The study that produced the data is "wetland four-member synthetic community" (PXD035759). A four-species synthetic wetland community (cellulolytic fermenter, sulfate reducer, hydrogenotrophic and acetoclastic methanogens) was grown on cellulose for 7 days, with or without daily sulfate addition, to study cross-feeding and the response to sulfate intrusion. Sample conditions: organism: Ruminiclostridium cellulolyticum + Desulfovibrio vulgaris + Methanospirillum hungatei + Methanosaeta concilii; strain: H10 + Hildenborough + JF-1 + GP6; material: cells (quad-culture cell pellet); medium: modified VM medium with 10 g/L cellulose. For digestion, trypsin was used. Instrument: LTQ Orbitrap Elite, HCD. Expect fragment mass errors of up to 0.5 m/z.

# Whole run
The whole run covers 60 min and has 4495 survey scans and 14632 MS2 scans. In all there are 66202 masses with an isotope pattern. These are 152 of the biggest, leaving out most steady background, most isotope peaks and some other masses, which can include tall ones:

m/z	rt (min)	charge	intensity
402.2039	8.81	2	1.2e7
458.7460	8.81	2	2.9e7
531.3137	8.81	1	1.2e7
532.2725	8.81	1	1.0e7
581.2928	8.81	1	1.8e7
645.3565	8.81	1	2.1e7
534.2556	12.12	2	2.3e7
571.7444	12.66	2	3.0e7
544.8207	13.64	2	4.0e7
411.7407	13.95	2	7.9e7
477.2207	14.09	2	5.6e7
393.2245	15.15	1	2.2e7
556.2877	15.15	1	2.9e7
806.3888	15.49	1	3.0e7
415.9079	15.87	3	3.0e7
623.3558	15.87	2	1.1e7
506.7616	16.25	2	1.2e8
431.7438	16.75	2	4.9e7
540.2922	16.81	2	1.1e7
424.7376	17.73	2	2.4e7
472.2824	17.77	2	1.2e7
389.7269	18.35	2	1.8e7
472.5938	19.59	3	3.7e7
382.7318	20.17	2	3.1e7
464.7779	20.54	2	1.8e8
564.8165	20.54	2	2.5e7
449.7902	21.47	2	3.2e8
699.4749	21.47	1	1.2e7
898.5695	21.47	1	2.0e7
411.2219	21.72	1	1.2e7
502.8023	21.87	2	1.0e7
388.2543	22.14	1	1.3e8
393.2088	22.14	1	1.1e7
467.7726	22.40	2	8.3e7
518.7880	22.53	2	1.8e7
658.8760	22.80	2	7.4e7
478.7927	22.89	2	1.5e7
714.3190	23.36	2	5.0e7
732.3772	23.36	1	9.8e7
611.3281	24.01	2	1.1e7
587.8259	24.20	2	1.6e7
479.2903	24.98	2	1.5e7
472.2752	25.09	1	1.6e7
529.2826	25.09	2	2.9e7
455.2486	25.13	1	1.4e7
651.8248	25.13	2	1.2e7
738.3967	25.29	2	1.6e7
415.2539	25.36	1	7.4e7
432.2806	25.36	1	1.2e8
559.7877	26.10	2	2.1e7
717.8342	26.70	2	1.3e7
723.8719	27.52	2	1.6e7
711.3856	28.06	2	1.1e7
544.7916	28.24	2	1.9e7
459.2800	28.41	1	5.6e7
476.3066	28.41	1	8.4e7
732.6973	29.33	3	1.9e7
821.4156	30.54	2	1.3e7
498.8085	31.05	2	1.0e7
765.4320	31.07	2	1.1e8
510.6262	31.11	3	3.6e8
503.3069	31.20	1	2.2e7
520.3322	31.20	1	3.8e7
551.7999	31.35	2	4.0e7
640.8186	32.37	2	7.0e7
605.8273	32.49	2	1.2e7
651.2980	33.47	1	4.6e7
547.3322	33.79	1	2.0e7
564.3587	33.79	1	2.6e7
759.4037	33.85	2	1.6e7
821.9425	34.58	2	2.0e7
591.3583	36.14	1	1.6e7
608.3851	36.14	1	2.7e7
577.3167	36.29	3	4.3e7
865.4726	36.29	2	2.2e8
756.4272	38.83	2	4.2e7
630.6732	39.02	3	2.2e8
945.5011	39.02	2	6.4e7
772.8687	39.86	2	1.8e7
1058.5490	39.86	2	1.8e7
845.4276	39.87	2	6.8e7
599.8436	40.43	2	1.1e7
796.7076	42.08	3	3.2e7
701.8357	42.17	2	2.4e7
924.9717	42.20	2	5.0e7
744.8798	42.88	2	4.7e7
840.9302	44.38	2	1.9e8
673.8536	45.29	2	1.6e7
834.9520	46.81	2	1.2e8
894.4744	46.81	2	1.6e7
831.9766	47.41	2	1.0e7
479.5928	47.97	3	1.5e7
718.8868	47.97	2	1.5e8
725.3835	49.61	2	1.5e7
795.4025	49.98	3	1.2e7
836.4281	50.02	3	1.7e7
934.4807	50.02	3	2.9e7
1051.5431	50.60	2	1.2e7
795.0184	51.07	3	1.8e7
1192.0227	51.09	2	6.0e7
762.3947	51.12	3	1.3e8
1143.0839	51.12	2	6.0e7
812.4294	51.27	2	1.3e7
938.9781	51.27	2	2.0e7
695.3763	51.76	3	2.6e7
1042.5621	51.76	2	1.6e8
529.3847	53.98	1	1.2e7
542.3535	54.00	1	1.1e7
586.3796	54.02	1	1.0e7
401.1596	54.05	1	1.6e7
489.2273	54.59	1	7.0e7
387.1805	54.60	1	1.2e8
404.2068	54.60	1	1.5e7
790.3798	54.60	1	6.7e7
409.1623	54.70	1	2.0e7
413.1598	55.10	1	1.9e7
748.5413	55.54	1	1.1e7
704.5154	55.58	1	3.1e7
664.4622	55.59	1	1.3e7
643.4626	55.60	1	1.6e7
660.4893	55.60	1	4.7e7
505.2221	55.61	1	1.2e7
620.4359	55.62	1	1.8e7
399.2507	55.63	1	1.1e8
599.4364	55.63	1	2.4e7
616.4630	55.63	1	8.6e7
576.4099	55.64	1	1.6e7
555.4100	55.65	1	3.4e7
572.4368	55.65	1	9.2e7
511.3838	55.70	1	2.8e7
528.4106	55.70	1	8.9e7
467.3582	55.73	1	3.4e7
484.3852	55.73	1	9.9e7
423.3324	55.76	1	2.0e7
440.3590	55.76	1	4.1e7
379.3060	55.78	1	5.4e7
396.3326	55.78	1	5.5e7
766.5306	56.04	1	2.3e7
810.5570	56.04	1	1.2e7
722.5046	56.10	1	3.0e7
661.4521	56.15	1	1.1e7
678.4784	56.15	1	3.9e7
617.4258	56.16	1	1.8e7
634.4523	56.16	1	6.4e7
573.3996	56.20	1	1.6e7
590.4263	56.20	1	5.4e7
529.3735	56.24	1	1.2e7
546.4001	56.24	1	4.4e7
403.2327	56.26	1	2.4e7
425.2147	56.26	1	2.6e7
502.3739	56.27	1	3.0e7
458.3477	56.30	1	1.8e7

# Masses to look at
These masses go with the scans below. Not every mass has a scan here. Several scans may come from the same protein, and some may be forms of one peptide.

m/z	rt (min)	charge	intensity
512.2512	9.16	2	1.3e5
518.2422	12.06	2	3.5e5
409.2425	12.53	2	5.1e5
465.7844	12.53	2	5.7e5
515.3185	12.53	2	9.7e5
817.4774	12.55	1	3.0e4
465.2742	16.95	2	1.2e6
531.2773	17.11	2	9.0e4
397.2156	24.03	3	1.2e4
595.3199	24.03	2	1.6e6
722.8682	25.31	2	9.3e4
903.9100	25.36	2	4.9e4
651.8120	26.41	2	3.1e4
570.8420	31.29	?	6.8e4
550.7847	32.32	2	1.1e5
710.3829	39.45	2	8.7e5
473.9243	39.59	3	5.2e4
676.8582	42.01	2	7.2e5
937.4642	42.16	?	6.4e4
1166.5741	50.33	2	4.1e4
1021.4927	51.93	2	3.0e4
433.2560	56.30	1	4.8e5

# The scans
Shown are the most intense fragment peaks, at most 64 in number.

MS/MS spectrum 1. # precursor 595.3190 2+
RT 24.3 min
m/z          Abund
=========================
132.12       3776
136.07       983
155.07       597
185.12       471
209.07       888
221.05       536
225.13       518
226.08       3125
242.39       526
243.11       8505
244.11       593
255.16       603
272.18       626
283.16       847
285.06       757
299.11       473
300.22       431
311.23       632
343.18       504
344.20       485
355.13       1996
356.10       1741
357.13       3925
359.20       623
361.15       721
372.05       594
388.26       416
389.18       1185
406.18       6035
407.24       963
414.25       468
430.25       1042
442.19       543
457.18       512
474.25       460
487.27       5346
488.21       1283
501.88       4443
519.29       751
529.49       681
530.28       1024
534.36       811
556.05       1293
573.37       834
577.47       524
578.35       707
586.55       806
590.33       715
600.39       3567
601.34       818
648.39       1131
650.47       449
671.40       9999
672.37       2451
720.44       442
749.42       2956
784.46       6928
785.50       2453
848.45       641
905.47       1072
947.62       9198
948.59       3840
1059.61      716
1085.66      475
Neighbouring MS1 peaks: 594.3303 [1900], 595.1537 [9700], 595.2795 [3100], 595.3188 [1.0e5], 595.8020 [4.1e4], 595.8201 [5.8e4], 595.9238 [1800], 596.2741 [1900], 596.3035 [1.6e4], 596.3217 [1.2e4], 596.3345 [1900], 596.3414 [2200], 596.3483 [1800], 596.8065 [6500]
Candidate: NQYIALGASPR
Confidence: 99%
Other contenders: none close
From: ATPase associated with various cellular activities AAA_3 (Ccel_1709, B8I2R7)
Identified fragments: 136.07 -> imm Y | 225.13 -> b(2)-H2O | 226.08 -> b(2)-NH3 | 243.11 -> b(2) | 255.16 -> y(2)-NH3 | 272.18 -> y(2) | 359.20 -> y(3) | 388.26 -> b(3)-H2O | 389.18 -> b(3)-NH3 | 406.18 -> b(3) | 407.24 -> b(3) 13C | 430.25 -> y(4) | 474.25 -> y(9)++ | 487.27 -> y(5) | 488.21 -> y(5) 13C | 519.29 -> b(4) | 573.37 -> b(5)-NH3 | 586.55 -> p-H2O++ | 590.33 -> b(5) | 600.39 -> y(6) | 601.34 -> y(6) 13C | 671.40 -> y(7) | 672.37 -> y(7) 13C | 784.46 -> y(8) | 785.50 -> y(8) 13C | 947.62 -> y(9) | 948.59 -> y(9) 13C

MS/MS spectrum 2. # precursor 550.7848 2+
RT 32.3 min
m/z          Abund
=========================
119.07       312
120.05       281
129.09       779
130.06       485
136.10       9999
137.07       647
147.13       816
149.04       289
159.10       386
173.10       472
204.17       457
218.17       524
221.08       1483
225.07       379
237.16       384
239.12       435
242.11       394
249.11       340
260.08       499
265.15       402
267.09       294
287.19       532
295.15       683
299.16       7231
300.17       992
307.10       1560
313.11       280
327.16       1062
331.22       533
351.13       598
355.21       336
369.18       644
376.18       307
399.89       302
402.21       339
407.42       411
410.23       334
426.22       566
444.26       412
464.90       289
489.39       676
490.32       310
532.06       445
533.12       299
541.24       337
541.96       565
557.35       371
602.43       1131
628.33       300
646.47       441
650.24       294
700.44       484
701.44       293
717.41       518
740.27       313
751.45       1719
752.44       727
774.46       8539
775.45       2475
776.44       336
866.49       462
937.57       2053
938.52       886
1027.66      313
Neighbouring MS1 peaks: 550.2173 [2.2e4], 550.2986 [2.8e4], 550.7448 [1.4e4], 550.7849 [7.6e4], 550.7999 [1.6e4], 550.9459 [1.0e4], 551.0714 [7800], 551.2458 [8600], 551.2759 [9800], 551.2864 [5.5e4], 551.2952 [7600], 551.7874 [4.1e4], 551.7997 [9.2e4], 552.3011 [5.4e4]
Candidate: YYGDLSALAK
Confidence: 99%
Other contenders: none close
From: MazG-like family protein (Ccel_0079, B8I4B3)
Identified fragments: 129.09 -> y(1)-H2O | 147.13 -> y(1) | 218.17 -> y(2) | 299.16 -> a(2) | 327.16 -> b(2) | 331.22 -> y(3) | 402.21 -> y(4) | 489.39 -> y(5) | 602.43 -> y(6) | 700.44 -> y(7)-NH3 | 717.41 -> y(7) | 774.46 -> y(8) | 775.45 -> y(8) 13C | 937.57 -> y(9) | 938.52 -> y(9) 13C

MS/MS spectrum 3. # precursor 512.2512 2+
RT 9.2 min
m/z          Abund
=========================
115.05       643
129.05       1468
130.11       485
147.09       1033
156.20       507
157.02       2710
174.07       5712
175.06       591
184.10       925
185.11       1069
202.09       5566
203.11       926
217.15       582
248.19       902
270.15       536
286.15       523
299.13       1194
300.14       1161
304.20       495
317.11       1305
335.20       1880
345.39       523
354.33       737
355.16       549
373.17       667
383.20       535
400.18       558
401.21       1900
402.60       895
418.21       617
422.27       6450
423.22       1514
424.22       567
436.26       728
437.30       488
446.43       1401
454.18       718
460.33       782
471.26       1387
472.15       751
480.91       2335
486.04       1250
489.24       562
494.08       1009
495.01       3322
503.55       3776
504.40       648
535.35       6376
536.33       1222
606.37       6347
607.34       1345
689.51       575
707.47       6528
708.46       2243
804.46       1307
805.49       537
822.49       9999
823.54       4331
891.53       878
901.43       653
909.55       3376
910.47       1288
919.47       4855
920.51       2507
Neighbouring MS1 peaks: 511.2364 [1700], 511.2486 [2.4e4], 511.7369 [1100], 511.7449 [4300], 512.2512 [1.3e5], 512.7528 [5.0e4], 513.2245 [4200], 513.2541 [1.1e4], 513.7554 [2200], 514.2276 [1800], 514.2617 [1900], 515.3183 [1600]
Candidate: NSDTAISSTK
Confidence: 99%
Other contenders: none close
From: Transcriptional modulator of MazE/toxin, MazF (Ccel_2945, B8I8D9)
Identified fragments: 129.05 -> y(1)-H2O | 147.09 -> y(1) | 174.07 -> a(2) | 184.10 -> b(2)-H2O | 185.11 -> b(2)-NH3 | 202.09 -> b(2) | 248.19 -> y(2) | 299.13 -> b(3)-H2O | 317.11 -> b(3) | 335.20 -> y(3) | 354.33 -> y(7)++ | 400.18 -> b(4)-H2O | 401.21 -> b(4)-NH3 | 418.21 -> b(4) | 422.27 -> y(4) | 423.22 -> y(4) 13C | 446.43 -> y(9)-H2O++ | 471.26 -> b(5)-H2O | 489.24 -> b(5) | 503.55 -> p-H2O++ | 535.35 -> y(5) | 536.33 -> y(5) 13C | 606.37 -> y(6) | 607.34 -> y(6) 13C | 707.47 -> y(7) | 708.46 -> y(7) 13C | 804.46 -> y(8)-H2O | 822.49 -> y(8) | 823.54 -> y(8) 13C | 891.53 -> y(9)-H2O | 909.55 -> y(9) | 910.47 -> y(9) 13C

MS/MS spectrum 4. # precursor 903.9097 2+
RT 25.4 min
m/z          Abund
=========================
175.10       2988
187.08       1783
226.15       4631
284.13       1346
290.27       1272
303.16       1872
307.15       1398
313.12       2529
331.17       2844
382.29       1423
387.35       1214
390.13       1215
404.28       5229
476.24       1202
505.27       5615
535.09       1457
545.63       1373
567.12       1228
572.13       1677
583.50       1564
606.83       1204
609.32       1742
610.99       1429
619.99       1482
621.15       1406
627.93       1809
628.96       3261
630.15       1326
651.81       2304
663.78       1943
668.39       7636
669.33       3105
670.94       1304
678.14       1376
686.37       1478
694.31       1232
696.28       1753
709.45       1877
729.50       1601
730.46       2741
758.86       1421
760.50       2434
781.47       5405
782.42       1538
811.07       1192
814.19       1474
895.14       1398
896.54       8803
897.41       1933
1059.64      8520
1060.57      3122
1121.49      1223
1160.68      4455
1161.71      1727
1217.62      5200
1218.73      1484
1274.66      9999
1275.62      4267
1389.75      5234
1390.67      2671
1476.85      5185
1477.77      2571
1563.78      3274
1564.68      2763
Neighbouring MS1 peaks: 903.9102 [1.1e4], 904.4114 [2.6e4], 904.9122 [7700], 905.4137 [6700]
Candidate: GSVSSDGGTYDIYTTQR
Confidence: 99%
Other contenders: none close
From: Endo-1,4-beta-xylanase (Ccel_1866, B8I371)
Identified fragments: 175.10 -> y(1) | 226.15 -> b(3)-H2O | 303.16 -> y(2) | 313.12 -> b(4)-H2O | 331.17 -> b(4) | 387.35 -> y(3)-NH3 | 404.28 -> y(3) | 505.27 -> y(4) | 609.32 -> y(10)++ | 628.96 -> y(11)-H2O++ | 668.39 -> y(5) | 669.33 -> y(5) 13C | 686.37 -> y(12)-H2O++ | 781.47 -> y(6) | 895.14 -> p-H2O++ | 896.54 -> y(7) | 897.41 -> y(7) 13C | 1059.64 -> y(8) | 1060.57 -> y(8) 13C | 1121.49 -> b(12)-H2O | 1160.68 -> y(9) | 1161.71 -> y(9) 13C | 1217.62 -> y(10) | 1218.73 -> y(10) 13C | 1274.66 -> y(11) | 1275.62 -> y(11) 13C | 1389.75 -> y(12) | 1390.67 -> y(12) 13C | 1476.85 -> y(13) | 1477.77 -> y(13) 13C | 1563.78 -> y(14) | 1564.68 -> y(14) 13C

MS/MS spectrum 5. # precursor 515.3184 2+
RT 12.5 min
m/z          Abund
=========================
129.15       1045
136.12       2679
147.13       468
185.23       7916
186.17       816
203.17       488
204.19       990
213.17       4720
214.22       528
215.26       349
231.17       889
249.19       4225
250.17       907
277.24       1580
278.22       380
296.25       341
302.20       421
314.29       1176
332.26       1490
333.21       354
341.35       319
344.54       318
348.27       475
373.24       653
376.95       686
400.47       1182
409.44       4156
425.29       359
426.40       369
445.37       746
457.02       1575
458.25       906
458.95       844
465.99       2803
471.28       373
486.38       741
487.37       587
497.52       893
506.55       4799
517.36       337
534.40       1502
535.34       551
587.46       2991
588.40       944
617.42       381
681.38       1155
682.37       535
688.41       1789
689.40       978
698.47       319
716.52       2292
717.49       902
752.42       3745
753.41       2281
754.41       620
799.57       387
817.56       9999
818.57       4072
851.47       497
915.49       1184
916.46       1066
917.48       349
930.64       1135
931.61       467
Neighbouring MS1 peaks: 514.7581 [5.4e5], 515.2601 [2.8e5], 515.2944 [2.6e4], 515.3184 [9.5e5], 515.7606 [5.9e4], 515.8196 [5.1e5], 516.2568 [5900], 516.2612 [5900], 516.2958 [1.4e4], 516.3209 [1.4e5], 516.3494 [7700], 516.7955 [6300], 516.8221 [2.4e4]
Candidate: VLTEAAIKGK
Confidence: 99%
Other contenders: none close
From: DNA-directed RNA polymerase subunit beta' (rpoC, B8I5N3)
Identified fragments: 129.15 -> y(1)-H2O | 147.13 -> y(1) | 185.23 -> a(2) | 204.19 -> y(2) | 213.17 -> b(2) | 296.25 -> b(3)-H2O | 314.29 -> b(3) | 332.26 -> y(3) | 400.47 -> y(8)-H2O++ | 409.44 -> y(8)++ | 425.29 -> b(4)-H2O | 445.37 -> y(4) | 457.02 -> y(9)-H2O++ | 465.99 -> y(9)++ | 486.38 -> a(5) | 506.55 -> p-H2O++ | 587.46 -> y(6) | 588.40 -> y(6) 13C | 716.52 -> y(7) | 717.49 -> y(7) 13C | 799.57 -> y(8)-H2O | 817.56 -> y(8) | 818.57 -> y(8) 13C | 930.64 -> y(9) | 931.61 -> y(9) 13C

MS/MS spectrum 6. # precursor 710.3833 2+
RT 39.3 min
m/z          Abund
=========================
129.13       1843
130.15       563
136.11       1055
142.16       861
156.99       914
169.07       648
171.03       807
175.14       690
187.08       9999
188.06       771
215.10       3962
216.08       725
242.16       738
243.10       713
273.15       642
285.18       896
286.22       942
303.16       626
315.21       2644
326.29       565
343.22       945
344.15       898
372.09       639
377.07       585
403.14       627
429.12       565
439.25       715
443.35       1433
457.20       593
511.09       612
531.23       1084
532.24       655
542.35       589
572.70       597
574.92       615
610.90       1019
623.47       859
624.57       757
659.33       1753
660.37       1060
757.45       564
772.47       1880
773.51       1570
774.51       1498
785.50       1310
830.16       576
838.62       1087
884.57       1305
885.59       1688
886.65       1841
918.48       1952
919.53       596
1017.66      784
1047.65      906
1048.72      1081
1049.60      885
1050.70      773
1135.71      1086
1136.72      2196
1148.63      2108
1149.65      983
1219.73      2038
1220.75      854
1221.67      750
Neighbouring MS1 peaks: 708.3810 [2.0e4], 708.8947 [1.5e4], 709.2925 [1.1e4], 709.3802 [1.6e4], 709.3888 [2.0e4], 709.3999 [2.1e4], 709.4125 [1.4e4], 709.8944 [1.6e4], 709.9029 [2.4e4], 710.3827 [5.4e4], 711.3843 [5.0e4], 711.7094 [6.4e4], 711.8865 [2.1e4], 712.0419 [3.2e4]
Candidate: GVQSYLLQEVQR
Confidence: 99%
Other contenders: none close
From: DNA-directed RNA polymerase subunit beta' (rpoC, B8I5N3)
Identified fragments: 129.13 -> a(2) | 136.11 -> imm Y | 156.99 -> b(2) | 175.14 -> y(1) | 285.18 -> b(3) | 286.22 -> y(2)-NH3 | 303.16 -> y(2) | 372.09 -> b(4) | 443.35 -> y(7)++ | 531.23 -> y(4) | 659.33 -> y(5) | 772.47 -> y(6) | 885.59 -> y(7) | 1048.72 -> y(8) | 1049.60 -> y(8) 13C | 1135.71 -> y(9)

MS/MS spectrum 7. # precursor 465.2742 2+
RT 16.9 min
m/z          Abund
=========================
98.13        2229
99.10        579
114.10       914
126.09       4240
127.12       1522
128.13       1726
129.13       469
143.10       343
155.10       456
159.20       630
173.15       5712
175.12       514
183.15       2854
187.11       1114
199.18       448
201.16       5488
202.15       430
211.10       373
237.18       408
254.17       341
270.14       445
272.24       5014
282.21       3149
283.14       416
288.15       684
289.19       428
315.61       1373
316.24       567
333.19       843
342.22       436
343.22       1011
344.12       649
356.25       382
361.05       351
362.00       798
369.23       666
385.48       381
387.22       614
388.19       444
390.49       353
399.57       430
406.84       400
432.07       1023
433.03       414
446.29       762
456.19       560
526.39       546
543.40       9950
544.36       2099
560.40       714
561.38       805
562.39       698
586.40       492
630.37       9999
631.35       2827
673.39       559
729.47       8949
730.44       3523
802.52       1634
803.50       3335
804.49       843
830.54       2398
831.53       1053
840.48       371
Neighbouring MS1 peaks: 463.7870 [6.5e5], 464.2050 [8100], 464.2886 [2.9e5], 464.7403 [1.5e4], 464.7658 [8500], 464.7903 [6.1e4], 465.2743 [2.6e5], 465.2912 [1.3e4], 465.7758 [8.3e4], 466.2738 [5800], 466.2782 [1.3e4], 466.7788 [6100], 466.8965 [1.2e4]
Candidate: VTVSPITGR
Confidence: 99%
Other contenders: none close
From: Transcriptional modulator of MazE/toxin, MazF (Ccel_2945, B8I8D9)
Identified fragments: 173.15 -> a(2) | 175.12 -> y(1) | 183.15 -> b(2)-H2O | 201.16 -> b(2) | 272.24 -> a(3) | 282.21 -> b(3)-H2O | 315.61 -> y(6)++ | 333.19 -> y(3) | 369.23 -> b(4)-H2O | 387.22 -> b(4) | 446.29 -> y(4) | 526.39 -> y(5)-NH3 | 543.40 -> y(5) | 544.36 -> y(5) 13C | 630.37 -> y(6) | 631.35 -> y(6) 13C | 729.47 -> y(7) | 730.44 -> y(7) 13C | 830.54 -> y(8) | 831.53 -> y(8) 13C

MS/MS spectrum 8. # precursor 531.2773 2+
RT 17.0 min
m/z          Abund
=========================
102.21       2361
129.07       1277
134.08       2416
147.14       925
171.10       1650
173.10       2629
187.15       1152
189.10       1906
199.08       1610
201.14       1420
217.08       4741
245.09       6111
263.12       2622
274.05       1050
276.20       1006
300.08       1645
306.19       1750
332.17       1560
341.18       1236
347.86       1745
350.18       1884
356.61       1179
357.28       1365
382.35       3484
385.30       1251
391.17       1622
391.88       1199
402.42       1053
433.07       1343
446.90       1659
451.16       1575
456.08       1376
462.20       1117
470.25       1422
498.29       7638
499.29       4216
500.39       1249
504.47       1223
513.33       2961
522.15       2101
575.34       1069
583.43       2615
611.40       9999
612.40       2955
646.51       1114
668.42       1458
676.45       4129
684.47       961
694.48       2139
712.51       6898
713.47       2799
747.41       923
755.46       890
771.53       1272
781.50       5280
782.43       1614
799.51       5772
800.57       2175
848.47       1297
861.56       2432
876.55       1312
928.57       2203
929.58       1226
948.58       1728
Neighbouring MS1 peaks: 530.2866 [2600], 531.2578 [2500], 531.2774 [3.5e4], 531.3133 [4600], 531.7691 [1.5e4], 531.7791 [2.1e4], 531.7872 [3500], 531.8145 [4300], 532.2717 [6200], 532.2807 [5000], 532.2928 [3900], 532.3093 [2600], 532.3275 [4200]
Candidate: REVIITSED
Confidence: 99%
Other contenders: none close
From: DNA-directed RNA polymerase subunit beta' (rpoC, B8I5N3)
Identified fragments: 129.07 -> a(1) | 134.08 -> y(1) | 245.09 -> y(2)-H2O | 263.12 -> y(2) | 332.17 -> y(3)-H2O | 350.18 -> y(3) | 357.28 -> a(3) | 385.30 -> b(3) | 451.16 -> y(4) | 498.29 -> b(4) | 611.40 -> b(5) | 612.40 -> b(5) 13C | 694.48 -> b(6)-H2O | 712.51 -> b(6) | 713.47 -> b(6) 13C | 771.53 -> a(7) | 781.50 -> b(7)-H2O | 799.51 -> b(7) | 800.57 -> b(7) 13C | 928.57 -> b(8) | 929.58 -> b(8) 13C

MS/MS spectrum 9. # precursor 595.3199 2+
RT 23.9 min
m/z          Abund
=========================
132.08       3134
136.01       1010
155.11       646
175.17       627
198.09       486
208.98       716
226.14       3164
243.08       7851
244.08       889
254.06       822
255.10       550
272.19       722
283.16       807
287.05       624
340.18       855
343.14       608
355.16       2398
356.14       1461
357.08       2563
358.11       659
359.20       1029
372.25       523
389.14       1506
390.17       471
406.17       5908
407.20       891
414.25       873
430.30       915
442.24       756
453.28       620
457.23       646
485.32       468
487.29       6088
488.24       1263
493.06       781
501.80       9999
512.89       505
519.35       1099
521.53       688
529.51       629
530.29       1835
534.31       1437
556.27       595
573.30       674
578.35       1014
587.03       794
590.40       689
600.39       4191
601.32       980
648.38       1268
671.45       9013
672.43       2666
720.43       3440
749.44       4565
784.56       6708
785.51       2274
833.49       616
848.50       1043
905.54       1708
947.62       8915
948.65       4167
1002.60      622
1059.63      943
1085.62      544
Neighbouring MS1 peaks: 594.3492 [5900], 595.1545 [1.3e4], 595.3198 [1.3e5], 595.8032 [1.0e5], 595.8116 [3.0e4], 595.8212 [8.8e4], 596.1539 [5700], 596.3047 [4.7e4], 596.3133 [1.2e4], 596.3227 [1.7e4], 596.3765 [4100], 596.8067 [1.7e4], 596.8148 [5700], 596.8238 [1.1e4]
Same precursor as scan 1 and at about the same time. Shared peaks include scan 1's y(2), y(3), y(4), y(5), y(6), y(7), y(8) and y(9).
Candidate: NQYIALGASPR
Confidence: 99%
Other contenders: none close
From: ATPase associated with various cellular activities AAA_3 (Ccel_1709, B8I2R7)
Identified fragments: 136.01 -> imm Y | 175.17 -> y(1) | 226.14 -> b(2)-NH3 | 243.08 -> b(2) | 272.19 -> y(2) | 359.20 -> y(3) | 389.14 -> b(3)-NH3 | 390.17 -> b(3)-NH3 13C | 406.17 -> b(3) | 407.20 -> b(3) 13C | 430.30 -> y(4) | 487.29 -> y(5) | 488.24 -> y(5) 13C | 519.35 -> b(4) | 573.30 -> b(5)-NH3 | 590.40 -> b(5) | 600.39 -> y(6) | 601.32 -> y(6) 13C | 671.45 -> y(7) | 672.43 -> y(7) 13C | 784.56 -> y(8) | 785.51 -> y(8) 13C | 947.62 -> y(9) | 948.65 -> y(9) 13C

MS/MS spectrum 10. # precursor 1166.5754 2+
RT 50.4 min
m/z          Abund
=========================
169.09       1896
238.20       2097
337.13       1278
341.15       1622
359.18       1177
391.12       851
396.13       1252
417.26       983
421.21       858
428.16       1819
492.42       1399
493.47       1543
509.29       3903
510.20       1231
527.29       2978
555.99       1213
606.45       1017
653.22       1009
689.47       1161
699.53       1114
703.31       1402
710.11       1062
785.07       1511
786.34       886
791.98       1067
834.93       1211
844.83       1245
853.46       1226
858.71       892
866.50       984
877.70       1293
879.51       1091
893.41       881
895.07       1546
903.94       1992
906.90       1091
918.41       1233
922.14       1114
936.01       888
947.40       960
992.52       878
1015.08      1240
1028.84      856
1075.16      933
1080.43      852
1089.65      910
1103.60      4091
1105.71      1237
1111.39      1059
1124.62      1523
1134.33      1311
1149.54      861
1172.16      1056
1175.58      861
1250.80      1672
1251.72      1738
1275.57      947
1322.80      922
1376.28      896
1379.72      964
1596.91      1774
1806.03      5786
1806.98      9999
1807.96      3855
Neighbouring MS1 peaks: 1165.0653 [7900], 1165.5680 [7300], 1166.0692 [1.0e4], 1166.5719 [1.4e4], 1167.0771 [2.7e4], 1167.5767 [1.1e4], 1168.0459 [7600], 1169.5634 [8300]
Candidate: GDPASVPISEEFPLSVTNPYGR
Confidence: 90%
Other contenders: none close
From: UDP-glucose 4-epimerase (Ccel_0367, B8I5T5)
Identified fragments: 341.15 -> b(4) | 428.16 -> b(5) | 492.42 -> y(4) | 509.29 -> b(6)-H2O | 510.20 -> b(6)-H2O 13C | 527.29 -> b(6) | 606.45 -> y(5) or b(7)-H2O | 689.47 -> y(6)-H2O | 893.41 -> y(8) | 1103.60 -> y(10) | 1250.80 -> y(11) | 1379.72 -> y(12) | 1806.03 -> y(16)

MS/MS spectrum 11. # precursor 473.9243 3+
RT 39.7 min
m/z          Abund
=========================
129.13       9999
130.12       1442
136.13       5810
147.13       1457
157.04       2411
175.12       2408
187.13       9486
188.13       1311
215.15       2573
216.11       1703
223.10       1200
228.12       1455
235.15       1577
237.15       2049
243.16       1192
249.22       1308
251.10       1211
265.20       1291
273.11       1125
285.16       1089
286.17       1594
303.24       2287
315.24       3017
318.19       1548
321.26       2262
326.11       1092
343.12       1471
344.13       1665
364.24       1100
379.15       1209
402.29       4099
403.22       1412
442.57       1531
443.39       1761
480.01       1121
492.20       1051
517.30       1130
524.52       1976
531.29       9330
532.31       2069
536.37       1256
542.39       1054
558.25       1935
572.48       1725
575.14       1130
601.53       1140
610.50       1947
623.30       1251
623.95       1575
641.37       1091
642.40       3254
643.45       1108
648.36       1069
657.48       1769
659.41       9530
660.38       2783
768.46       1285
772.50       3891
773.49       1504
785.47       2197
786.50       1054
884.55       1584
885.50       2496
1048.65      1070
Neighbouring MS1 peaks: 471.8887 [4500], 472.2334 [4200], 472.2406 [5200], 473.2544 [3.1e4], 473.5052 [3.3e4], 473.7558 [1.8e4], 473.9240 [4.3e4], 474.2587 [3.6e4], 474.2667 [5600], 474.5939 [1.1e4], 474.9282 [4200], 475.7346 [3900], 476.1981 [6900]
Same neutral mass as scan 6, at another charge and at about the same time. Recurring here: that scan's y(1), y(2), y(4), y(5), y(6), y(7), y(7)++ and y(8).
Candidate: GVQSYLLQEVQR
Confidence: 99%
Other contenders: none close
From: DNA-directed RNA polymerase subunit beta' (rpoC, B8I5N3)
Identified fragments: 129.13 -> a(2) | 136.13 -> imm Y | 157.04 -> b(2) or y(1)-H2O | 175.12 -> y(1) | 285.16 -> b(3) | 286.17 -> y(2)-NH3 | 303.24 -> y(2) | 402.29 -> y(3) | 403.22 -> y(3) 13C | 443.39 -> y(7)++ | 517.30 -> b(5)-H2O | 531.29 -> y(4) | 532.31 -> y(4) 13C | 641.37 -> y(5)-H2O | 648.36 -> b(6) | 659.41 -> y(5) | 660.38 -> y(5) 13C | 772.50 -> y(6) | 773.49 -> y(6) 13C | 885.50 -> y(7) | 1048.65 -> y(8)

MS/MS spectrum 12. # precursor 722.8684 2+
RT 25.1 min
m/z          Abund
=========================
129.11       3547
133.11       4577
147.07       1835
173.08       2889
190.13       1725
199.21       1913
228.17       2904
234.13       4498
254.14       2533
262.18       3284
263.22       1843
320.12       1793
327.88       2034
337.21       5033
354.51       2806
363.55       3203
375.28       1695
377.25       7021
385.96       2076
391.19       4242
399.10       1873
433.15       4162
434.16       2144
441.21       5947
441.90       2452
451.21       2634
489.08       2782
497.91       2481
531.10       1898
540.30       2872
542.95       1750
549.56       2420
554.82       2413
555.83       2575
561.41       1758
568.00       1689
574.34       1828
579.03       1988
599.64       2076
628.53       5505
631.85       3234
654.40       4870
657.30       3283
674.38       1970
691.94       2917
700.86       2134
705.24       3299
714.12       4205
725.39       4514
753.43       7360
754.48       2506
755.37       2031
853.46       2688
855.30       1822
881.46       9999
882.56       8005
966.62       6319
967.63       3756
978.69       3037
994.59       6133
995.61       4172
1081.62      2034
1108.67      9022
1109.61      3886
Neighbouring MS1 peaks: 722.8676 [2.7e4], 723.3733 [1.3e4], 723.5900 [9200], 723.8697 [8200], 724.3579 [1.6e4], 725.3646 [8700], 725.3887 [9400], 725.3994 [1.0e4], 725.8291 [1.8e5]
Candidate: RPTGQNVQINFGN
Confidence: 99%
Other contenders: none close
From: Endo-1,4-beta-xylanase (Ccel_1866, B8I371)
Identified fragments: 129.11 -> a(1) | 133.11 -> y(1) | 173.08 -> y(2)-NH3 | 190.13 -> y(2) | 254.14 -> b(2) | 320.12 -> y(3)-NH3 | 327.88 -> b(6)++ | 337.21 -> y(3) | 377.25 -> b(7)++ | 433.15 -> y(4)-H2O | 451.21 -> y(4) | 497.91 -> b(9)++ | 540.30 -> b(5) | 554.82 -> b(10)++ | 628.53 -> b(11)++ | 654.40 -> b(6) | 674.38 -> y(6)-H2O | 714.12 -> p-H2O++ | 753.43 -> b(7) | 754.48 -> b(7) 13C | 853.46 -> a(8) | 881.46 -> b(8) | 994.59 -> b(9) | 995.61 -> b(9) 13C | 1108.67 -> b(10) | 1109.61 -> b(10) 13C

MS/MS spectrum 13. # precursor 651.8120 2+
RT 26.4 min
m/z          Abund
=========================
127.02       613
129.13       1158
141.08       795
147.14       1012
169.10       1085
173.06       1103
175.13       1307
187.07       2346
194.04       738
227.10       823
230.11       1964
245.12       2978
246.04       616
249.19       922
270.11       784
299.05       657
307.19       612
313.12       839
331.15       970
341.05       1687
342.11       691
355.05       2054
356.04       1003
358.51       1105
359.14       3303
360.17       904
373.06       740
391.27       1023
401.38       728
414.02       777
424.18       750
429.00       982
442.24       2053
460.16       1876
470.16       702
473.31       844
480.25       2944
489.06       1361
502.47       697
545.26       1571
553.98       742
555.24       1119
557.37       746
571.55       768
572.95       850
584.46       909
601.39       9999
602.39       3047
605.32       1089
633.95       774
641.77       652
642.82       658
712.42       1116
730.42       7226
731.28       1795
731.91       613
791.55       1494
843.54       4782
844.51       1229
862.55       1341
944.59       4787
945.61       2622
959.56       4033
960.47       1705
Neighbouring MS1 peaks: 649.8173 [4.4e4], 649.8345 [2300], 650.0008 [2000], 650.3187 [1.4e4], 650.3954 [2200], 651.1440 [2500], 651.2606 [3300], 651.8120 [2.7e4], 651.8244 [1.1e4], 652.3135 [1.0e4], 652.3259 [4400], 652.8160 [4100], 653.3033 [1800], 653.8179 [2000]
Candidate: DGGETIEPLSER
Confidence: 99%
Other contenders: none close
From: DNA-directed RNA polymerase subunit beta' (rpoC, B8I5N3)
Identified fragments: 173.06 -> b(2) | 175.13 -> y(1) | 230.11 -> b(3) | 331.15 -> a(4) | 341.05 -> b(4)-H2O | 359.14 -> b(4) | 360.17 -> b(4) 13C | 391.27 -> y(3) | 442.24 -> b(5)-H2O | 460.16 -> b(5) | 545.26 -> a(6) | 555.24 -> b(6)-H2O | 601.39 -> y(5) | 602.39 -> y(5) 13C | 642.82 -> p-H2O++ | 712.42 -> y(6)-H2O | 730.42 -> y(6) | 731.28 -> y(6) 13C | 843.54 -> y(7) | 844.51 -> y(7) 13C | 944.59 -> y(8) | 945.61 -> y(8) 13C

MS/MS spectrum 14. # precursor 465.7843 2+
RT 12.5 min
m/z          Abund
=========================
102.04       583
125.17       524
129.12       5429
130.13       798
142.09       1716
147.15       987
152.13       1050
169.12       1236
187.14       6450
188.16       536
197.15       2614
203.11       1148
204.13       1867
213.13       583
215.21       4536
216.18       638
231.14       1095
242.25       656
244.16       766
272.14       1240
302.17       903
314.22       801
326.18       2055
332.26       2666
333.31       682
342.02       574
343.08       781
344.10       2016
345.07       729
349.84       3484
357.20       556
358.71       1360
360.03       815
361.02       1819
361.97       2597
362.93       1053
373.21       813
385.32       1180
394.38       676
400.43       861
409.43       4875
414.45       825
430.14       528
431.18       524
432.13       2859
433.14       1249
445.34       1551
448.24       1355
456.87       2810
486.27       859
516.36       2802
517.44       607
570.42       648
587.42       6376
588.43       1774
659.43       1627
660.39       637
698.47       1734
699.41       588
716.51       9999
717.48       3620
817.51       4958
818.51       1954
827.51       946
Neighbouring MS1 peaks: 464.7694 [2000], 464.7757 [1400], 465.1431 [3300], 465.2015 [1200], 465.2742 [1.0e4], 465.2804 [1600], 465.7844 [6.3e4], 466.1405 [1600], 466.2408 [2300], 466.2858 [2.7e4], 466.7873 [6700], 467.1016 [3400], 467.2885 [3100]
Against scan 5, this peptide measures about 99.07 Da lighter. The two peak together, so the shorter may have broken off the longer in the ion source. Shared peaks include that scan's y(1), y(2), y(3), y(4), y(6), y(7), y(8) and y(8)++. Moved by the same mass: that scan's b(3) to 215.21 (b(2) here).
Candidate: LTEAAIKGK
Confidence: 99%
Other contenders: none close
From: DNA-directed RNA polymerase subunit beta' (rpoC, B8I5N3)
Identified fragments: 129.12 -> y(1)-H2O | 147.15 -> y(1) | 187.14 -> a(2) | 197.15 -> b(2)-H2O | 204.13 -> y(2) | 215.21 -> b(2) | 314.22 -> y(3)-H2O | 326.18 -> b(3)-H2O | 332.26 -> y(3) | 344.10 -> b(3) | 349.84 -> y(7)-H2O++ | 358.71 -> y(7)++ | 409.43 -> y(8)++ | 445.34 -> y(4) | 456.87 -> p-H2O++ | 486.27 -> b(5) | 516.36 -> y(5) | 517.44 -> y(5) 13C | 570.42 -> y(6)-NH3 | 587.42 -> y(6) | 588.43 -> y(6) 13C | 698.47 -> y(7)-H2O | 716.51 -> y(7) | 717.48 -> y(7) 13C | 817.51 -> y(8) | 818.51 -> y(8) 13C

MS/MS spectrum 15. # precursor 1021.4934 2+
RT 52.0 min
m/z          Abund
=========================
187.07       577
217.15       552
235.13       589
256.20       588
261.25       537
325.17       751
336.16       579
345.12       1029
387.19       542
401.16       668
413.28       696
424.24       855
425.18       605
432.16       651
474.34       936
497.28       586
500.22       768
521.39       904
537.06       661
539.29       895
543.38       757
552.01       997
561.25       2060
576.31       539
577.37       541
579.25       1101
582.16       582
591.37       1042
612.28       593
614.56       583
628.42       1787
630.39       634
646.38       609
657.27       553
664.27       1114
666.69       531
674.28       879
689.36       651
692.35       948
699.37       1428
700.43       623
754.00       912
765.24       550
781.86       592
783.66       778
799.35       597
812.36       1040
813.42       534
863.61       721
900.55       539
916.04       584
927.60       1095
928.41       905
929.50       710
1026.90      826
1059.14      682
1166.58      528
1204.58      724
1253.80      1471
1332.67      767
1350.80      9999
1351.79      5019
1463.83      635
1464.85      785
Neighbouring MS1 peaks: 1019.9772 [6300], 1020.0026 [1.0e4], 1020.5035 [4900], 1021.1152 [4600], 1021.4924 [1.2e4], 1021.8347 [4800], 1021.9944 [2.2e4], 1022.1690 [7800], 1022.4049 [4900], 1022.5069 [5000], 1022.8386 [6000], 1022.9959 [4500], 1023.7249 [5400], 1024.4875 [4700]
Candidate: AGDTSM[+15.9949]LPGGLVDIFEFEK
Confidence: 99%
Other contenders: none close
From: DNA-directed RNA polymerase subunit beta' (rpoC, B8I5N3)
Identified fragments: 345.12 -> b(4) | 432.16 -> b(5) | 552.01 -> y(4) | 561.25 -> b(6)-H2O | 579.25 -> b(6) | 664.27 -> a(7) | 674.28 -> b(7)-H2O | 692.35 -> b(7) | 699.37 -> y(5) | 700.43 -> y(5) 13C | 812.36 -> y(6) | 813.42 -> y(6) 13C | 927.60 -> y(7) | 1253.80 -> y(11) | 1332.67 -> y(12)-H2O | 1350.80 -> y(12) | 1351.79 -> y(12) 13C | 1463.83 -> y(13)

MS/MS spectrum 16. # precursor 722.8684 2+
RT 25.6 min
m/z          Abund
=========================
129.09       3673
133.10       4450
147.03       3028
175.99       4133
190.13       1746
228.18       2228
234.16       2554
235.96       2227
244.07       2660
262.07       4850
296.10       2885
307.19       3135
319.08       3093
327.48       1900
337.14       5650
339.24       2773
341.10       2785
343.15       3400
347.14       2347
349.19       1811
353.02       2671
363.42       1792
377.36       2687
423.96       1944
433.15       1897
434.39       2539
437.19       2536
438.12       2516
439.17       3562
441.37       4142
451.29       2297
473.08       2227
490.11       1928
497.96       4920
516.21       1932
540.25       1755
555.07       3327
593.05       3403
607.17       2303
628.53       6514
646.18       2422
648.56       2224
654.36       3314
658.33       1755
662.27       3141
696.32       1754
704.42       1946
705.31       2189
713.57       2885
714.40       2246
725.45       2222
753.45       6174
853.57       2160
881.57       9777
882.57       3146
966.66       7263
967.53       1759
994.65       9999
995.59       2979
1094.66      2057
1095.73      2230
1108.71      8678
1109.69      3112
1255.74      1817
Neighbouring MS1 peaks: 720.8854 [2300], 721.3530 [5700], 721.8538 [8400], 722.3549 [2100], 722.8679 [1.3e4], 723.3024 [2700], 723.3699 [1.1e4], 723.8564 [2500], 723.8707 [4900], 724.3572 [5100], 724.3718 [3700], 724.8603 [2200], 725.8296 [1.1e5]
The same precursor as scan 12. Shared peaks include scan 12's b(9)++, b(10), b(10)++, b(11)++, y(1), y(2), y(3) and y(4).
Candidate: RPTGQNVQINFGN
Confidence: 99%
Other contenders: none close
From: Endo-1,4-beta-xylanase (Ccel_1866, B8I371)
Identified fragments: 129.09 -> a(1) | 133.10 -> y(1) | 190.13 -> y(2) | 337.14 -> y(3) | 377.36 -> b(7)++ | 433.15 -> y(4)-H2O | 441.37 -> b(8)++ | 451.29 -> y(4) | 497.96 -> b(9)++ | 540.25 -> b(5) | 555.07 -> b(10)++ | 628.53 -> b(11)++ | 654.36 -> b(6) | 753.45 -> b(7) | 881.57 -> b(8) | 882.57 -> b(8) 13C | 994.65 -> b(9) | 995.59 -> b(9) 13C | 1108.71 -> b(10) | 1109.69 -> b(10) 13C | 1255.74 -> b(11)

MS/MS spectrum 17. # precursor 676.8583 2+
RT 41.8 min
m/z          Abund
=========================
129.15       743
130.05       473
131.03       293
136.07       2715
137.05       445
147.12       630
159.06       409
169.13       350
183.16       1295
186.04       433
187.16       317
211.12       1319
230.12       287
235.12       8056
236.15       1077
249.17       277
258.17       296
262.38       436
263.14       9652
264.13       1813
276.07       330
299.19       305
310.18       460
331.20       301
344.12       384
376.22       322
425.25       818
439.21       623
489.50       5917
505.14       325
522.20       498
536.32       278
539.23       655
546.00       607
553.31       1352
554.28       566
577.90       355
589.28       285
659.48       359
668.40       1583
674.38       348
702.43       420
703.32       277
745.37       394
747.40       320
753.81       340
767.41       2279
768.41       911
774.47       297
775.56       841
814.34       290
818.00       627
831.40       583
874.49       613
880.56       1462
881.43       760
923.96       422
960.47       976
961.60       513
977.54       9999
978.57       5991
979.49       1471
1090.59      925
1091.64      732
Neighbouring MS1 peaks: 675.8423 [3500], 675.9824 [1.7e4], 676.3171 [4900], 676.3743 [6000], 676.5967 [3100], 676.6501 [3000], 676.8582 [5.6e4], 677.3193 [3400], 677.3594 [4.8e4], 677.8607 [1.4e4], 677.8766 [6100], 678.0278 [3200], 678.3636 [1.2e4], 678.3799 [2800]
Candidate: VYIPLVDNYEK
Confidence: 99%
Other contenders: none close
From: ATPase associated with various cellular activities AAA_3 (Ccel_1709, B8I2R7)
Identified fragments: 129.15 -> y(1)-H2O | 136.07 -> imm Y | 147.12 -> y(1) | 235.12 -> a(2) | 258.17 -> y(2)-H2O | 263.14 -> b(2) | 276.07 -> y(2) | 376.22 -> b(3) | 439.21 -> y(3) | 489.50 -> y(8)++ | 536.32 -> y(4)-NH3 | 546.00 -> y(9)++ | 553.31 -> y(4) | 554.28 -> y(4) 13C | 767.41 -> y(6) | 768.41 -> y(6) 13C | 880.56 -> y(7) | 881.43 -> y(7) 13C | 960.47 -> y(8)-NH3 | 961.60 -> y(8)-NH3 13C | 977.54 -> y(8) | 978.57 -> y(8) 13C | 1090.59 -> y(9) | 1091.64 -> y(9) 13C

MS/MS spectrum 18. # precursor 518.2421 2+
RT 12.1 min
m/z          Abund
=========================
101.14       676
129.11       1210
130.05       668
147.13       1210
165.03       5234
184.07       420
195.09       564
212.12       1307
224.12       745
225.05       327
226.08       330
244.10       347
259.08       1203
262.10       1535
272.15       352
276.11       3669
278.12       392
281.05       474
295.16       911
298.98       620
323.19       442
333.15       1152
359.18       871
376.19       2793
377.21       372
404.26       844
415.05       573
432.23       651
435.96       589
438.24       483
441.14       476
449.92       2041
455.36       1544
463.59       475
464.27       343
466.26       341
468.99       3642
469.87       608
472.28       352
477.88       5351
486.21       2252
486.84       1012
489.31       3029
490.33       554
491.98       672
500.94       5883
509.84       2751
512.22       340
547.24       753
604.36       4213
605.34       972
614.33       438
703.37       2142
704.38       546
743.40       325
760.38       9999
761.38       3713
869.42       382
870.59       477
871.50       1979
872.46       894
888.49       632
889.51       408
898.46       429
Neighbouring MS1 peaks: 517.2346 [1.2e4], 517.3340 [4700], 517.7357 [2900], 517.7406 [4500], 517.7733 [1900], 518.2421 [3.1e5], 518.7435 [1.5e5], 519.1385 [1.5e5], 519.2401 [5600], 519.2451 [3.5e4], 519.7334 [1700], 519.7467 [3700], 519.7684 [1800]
Candidate: M[+15.9949]QGVDINDK
Confidence: 99%
Other contenders: none close
From: DNA-directed RNA polymerase subunit beta' (rpoC, B8I5N3)
Identified fragments: 129.11 -> y(1)-H2O | 147.13 -> y(1) | 244.10 -> y(2)-H2O | 259.08 -> b(2)-NH3 | 262.10 -> y(2) | 276.11 -> b(2) | 333.15 -> b(3) | 359.18 -> y(3)-NH3 | 376.19 -> y(3) | 377.21 -> y(3) 13C | 432.23 -> b(4) | 472.28 -> y(4)-NH3 | 489.31 -> y(4) | 490.33 -> y(4) 13C | 547.24 -> b(5) | 604.36 -> y(5) | 605.34 -> y(5) 13C | 703.37 -> y(6) | 704.38 -> y(6) 13C | 743.40 -> y(7)-NH3 | 760.38 -> y(7) | 761.38 -> y(7) 13C | 871.50 -> y(8)-NH3 or b(8)-H2O | 888.49 -> y(8)

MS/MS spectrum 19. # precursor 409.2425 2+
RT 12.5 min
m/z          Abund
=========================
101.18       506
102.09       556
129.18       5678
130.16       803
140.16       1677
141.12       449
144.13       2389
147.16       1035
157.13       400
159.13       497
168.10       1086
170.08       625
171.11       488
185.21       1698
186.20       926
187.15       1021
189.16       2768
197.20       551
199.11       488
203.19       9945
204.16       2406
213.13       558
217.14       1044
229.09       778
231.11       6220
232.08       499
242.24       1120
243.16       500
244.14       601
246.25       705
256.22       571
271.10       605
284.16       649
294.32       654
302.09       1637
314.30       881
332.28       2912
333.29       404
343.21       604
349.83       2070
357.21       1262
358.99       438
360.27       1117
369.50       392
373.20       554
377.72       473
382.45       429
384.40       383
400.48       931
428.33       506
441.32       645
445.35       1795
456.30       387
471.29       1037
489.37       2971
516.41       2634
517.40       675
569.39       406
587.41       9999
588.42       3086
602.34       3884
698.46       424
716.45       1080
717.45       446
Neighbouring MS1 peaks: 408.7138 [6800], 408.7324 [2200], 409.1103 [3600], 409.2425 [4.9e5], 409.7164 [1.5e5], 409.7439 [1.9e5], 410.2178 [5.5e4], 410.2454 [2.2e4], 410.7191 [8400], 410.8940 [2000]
Relative to scan 14, this peptide measures about 113.08 Da lighter. The two peak together, so the shorter may have broken off the longer in the ion source. Recurring here: that scan's y(1), y(2), y(3), y(4), y(5), y(6) and y(7). Shifted by that mass: scan 14's b(3) to 231.11 (b(2) here), b(5) to 373.20 (b(4) here).
Candidate: TEAAIKGK
Confidence: 99%
Other contenders: none close
From: DNA-directed RNA polymerase subunit beta' (rpoC, B8I5N3)
Identified fragments: 129.18 -> y(1)-H2O | 147.16 -> y(1) | 187.15 -> y(2)-NH3 | 203.19 -> a(2) | 204.16 -> y(2) | 213.13 -> b(2)-H2O | 231.11 -> b(2) | 284.16 -> b(3)-H2O | 302.09 -> b(3) | 314.30 -> y(3)-H2O | 332.28 -> y(3) | 373.20 -> b(4) | 400.48 -> p-H2O++ | 428.33 -> y(4)-NH3 | 445.35 -> y(4) | 516.41 -> y(5) | 517.40 -> y(5) 13C | 569.39 -> y(6)-H2O | 587.41 -> y(6) | 588.42 -> y(6) 13C | 698.46 -> y(7)-H2O | 716.45 -> y(7) | 717.45 -> y(7) 13C

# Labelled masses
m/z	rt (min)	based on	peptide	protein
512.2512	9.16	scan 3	NSDTAISSTK	Transcriptional modulator of MazE/toxin, MazF (B8I8D9)
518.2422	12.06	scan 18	M[+15.9949]QGVDINDK	rpoC
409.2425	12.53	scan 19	TEAAIKGK	rpoC
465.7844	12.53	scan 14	LTEAAIKGK	rpoC
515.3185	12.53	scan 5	VLTEAAIKGK	rpoC
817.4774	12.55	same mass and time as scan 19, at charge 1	TEAAIKGK	rpoC
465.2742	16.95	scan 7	VTVSPITGR	Transcriptional modulator of MazE/toxin, MazF (B8I8D9)
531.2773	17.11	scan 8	REVIITSED	rpoC
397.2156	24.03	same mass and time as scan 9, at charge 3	NQYIALGASPR	ATPase associated with various cellular activities AAA_3 (B8I2R7)
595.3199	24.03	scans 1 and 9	NQYIALGASPR	ATPase associated with various cellular activities AAA_3 (B8I2R7)
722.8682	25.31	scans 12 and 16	RPTGQNVQINFGN	Endo-1,4-beta-xylanase (B8I371)
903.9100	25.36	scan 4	GSVSSDGGTYDIYTTQR	Endo-1,4-beta-xylanase (B8I371)
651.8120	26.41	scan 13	DGGETIEPLSER	rpoC
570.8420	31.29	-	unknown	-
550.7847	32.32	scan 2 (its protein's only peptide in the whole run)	YYGDLSALAK	MazG-like family protein (B8I4B3) (rests on one peptide)
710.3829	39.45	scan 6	GVQSYLLQEVQR	rpoC
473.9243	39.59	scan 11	GVQSYLLQEVQR	rpoC
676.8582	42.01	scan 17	VYIPLVDNYEK	ATPase associated with various cellular activities AAA_3 (B8I2R7)
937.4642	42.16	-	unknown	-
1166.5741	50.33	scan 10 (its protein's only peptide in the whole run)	GDPASVPISEEFPLSVTNPYGR	UDP-glucose 4-epimerase (B8I5T5) (rests on one peptide)
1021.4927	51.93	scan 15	AGDTSM[+15.9949]LPGGLVDIFEFEK	rpoC
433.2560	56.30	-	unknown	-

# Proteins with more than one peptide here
- Scans 1, 9 and 17: 2 peptides of ATPase associated with various cellular activities AAA_3 (Ccel_1709, B8I2R7). These scans cover residues 238-248 and 310-320 of its 321 residues.
- Scans 3 and 7: 2 peptides of Transcriptional modulator of MazE/toxin, MazF (Ccel_2945, B8I8D9). These scans cover residues 31-40 and 57-65 of its 166 residues.
- Scans 4, 12 and 16: 2 peptides of Endo-1,4-beta-xylanase (Ccel_1866, B8I371). These scans cover residues 124-140 and 163-175 of its 212 residues.
- Scans 5, 6, 8, 11, 13, 14, 15, 18 and 19: 8 peptides of DNA-directed RNA polymerase subunit beta' (rpoC, B8I5N3). These scans cover residues 807-818, 967-975, 1021-1032, 1036-1044, 1062-1080 and 1124-1133 of its 1169 residues.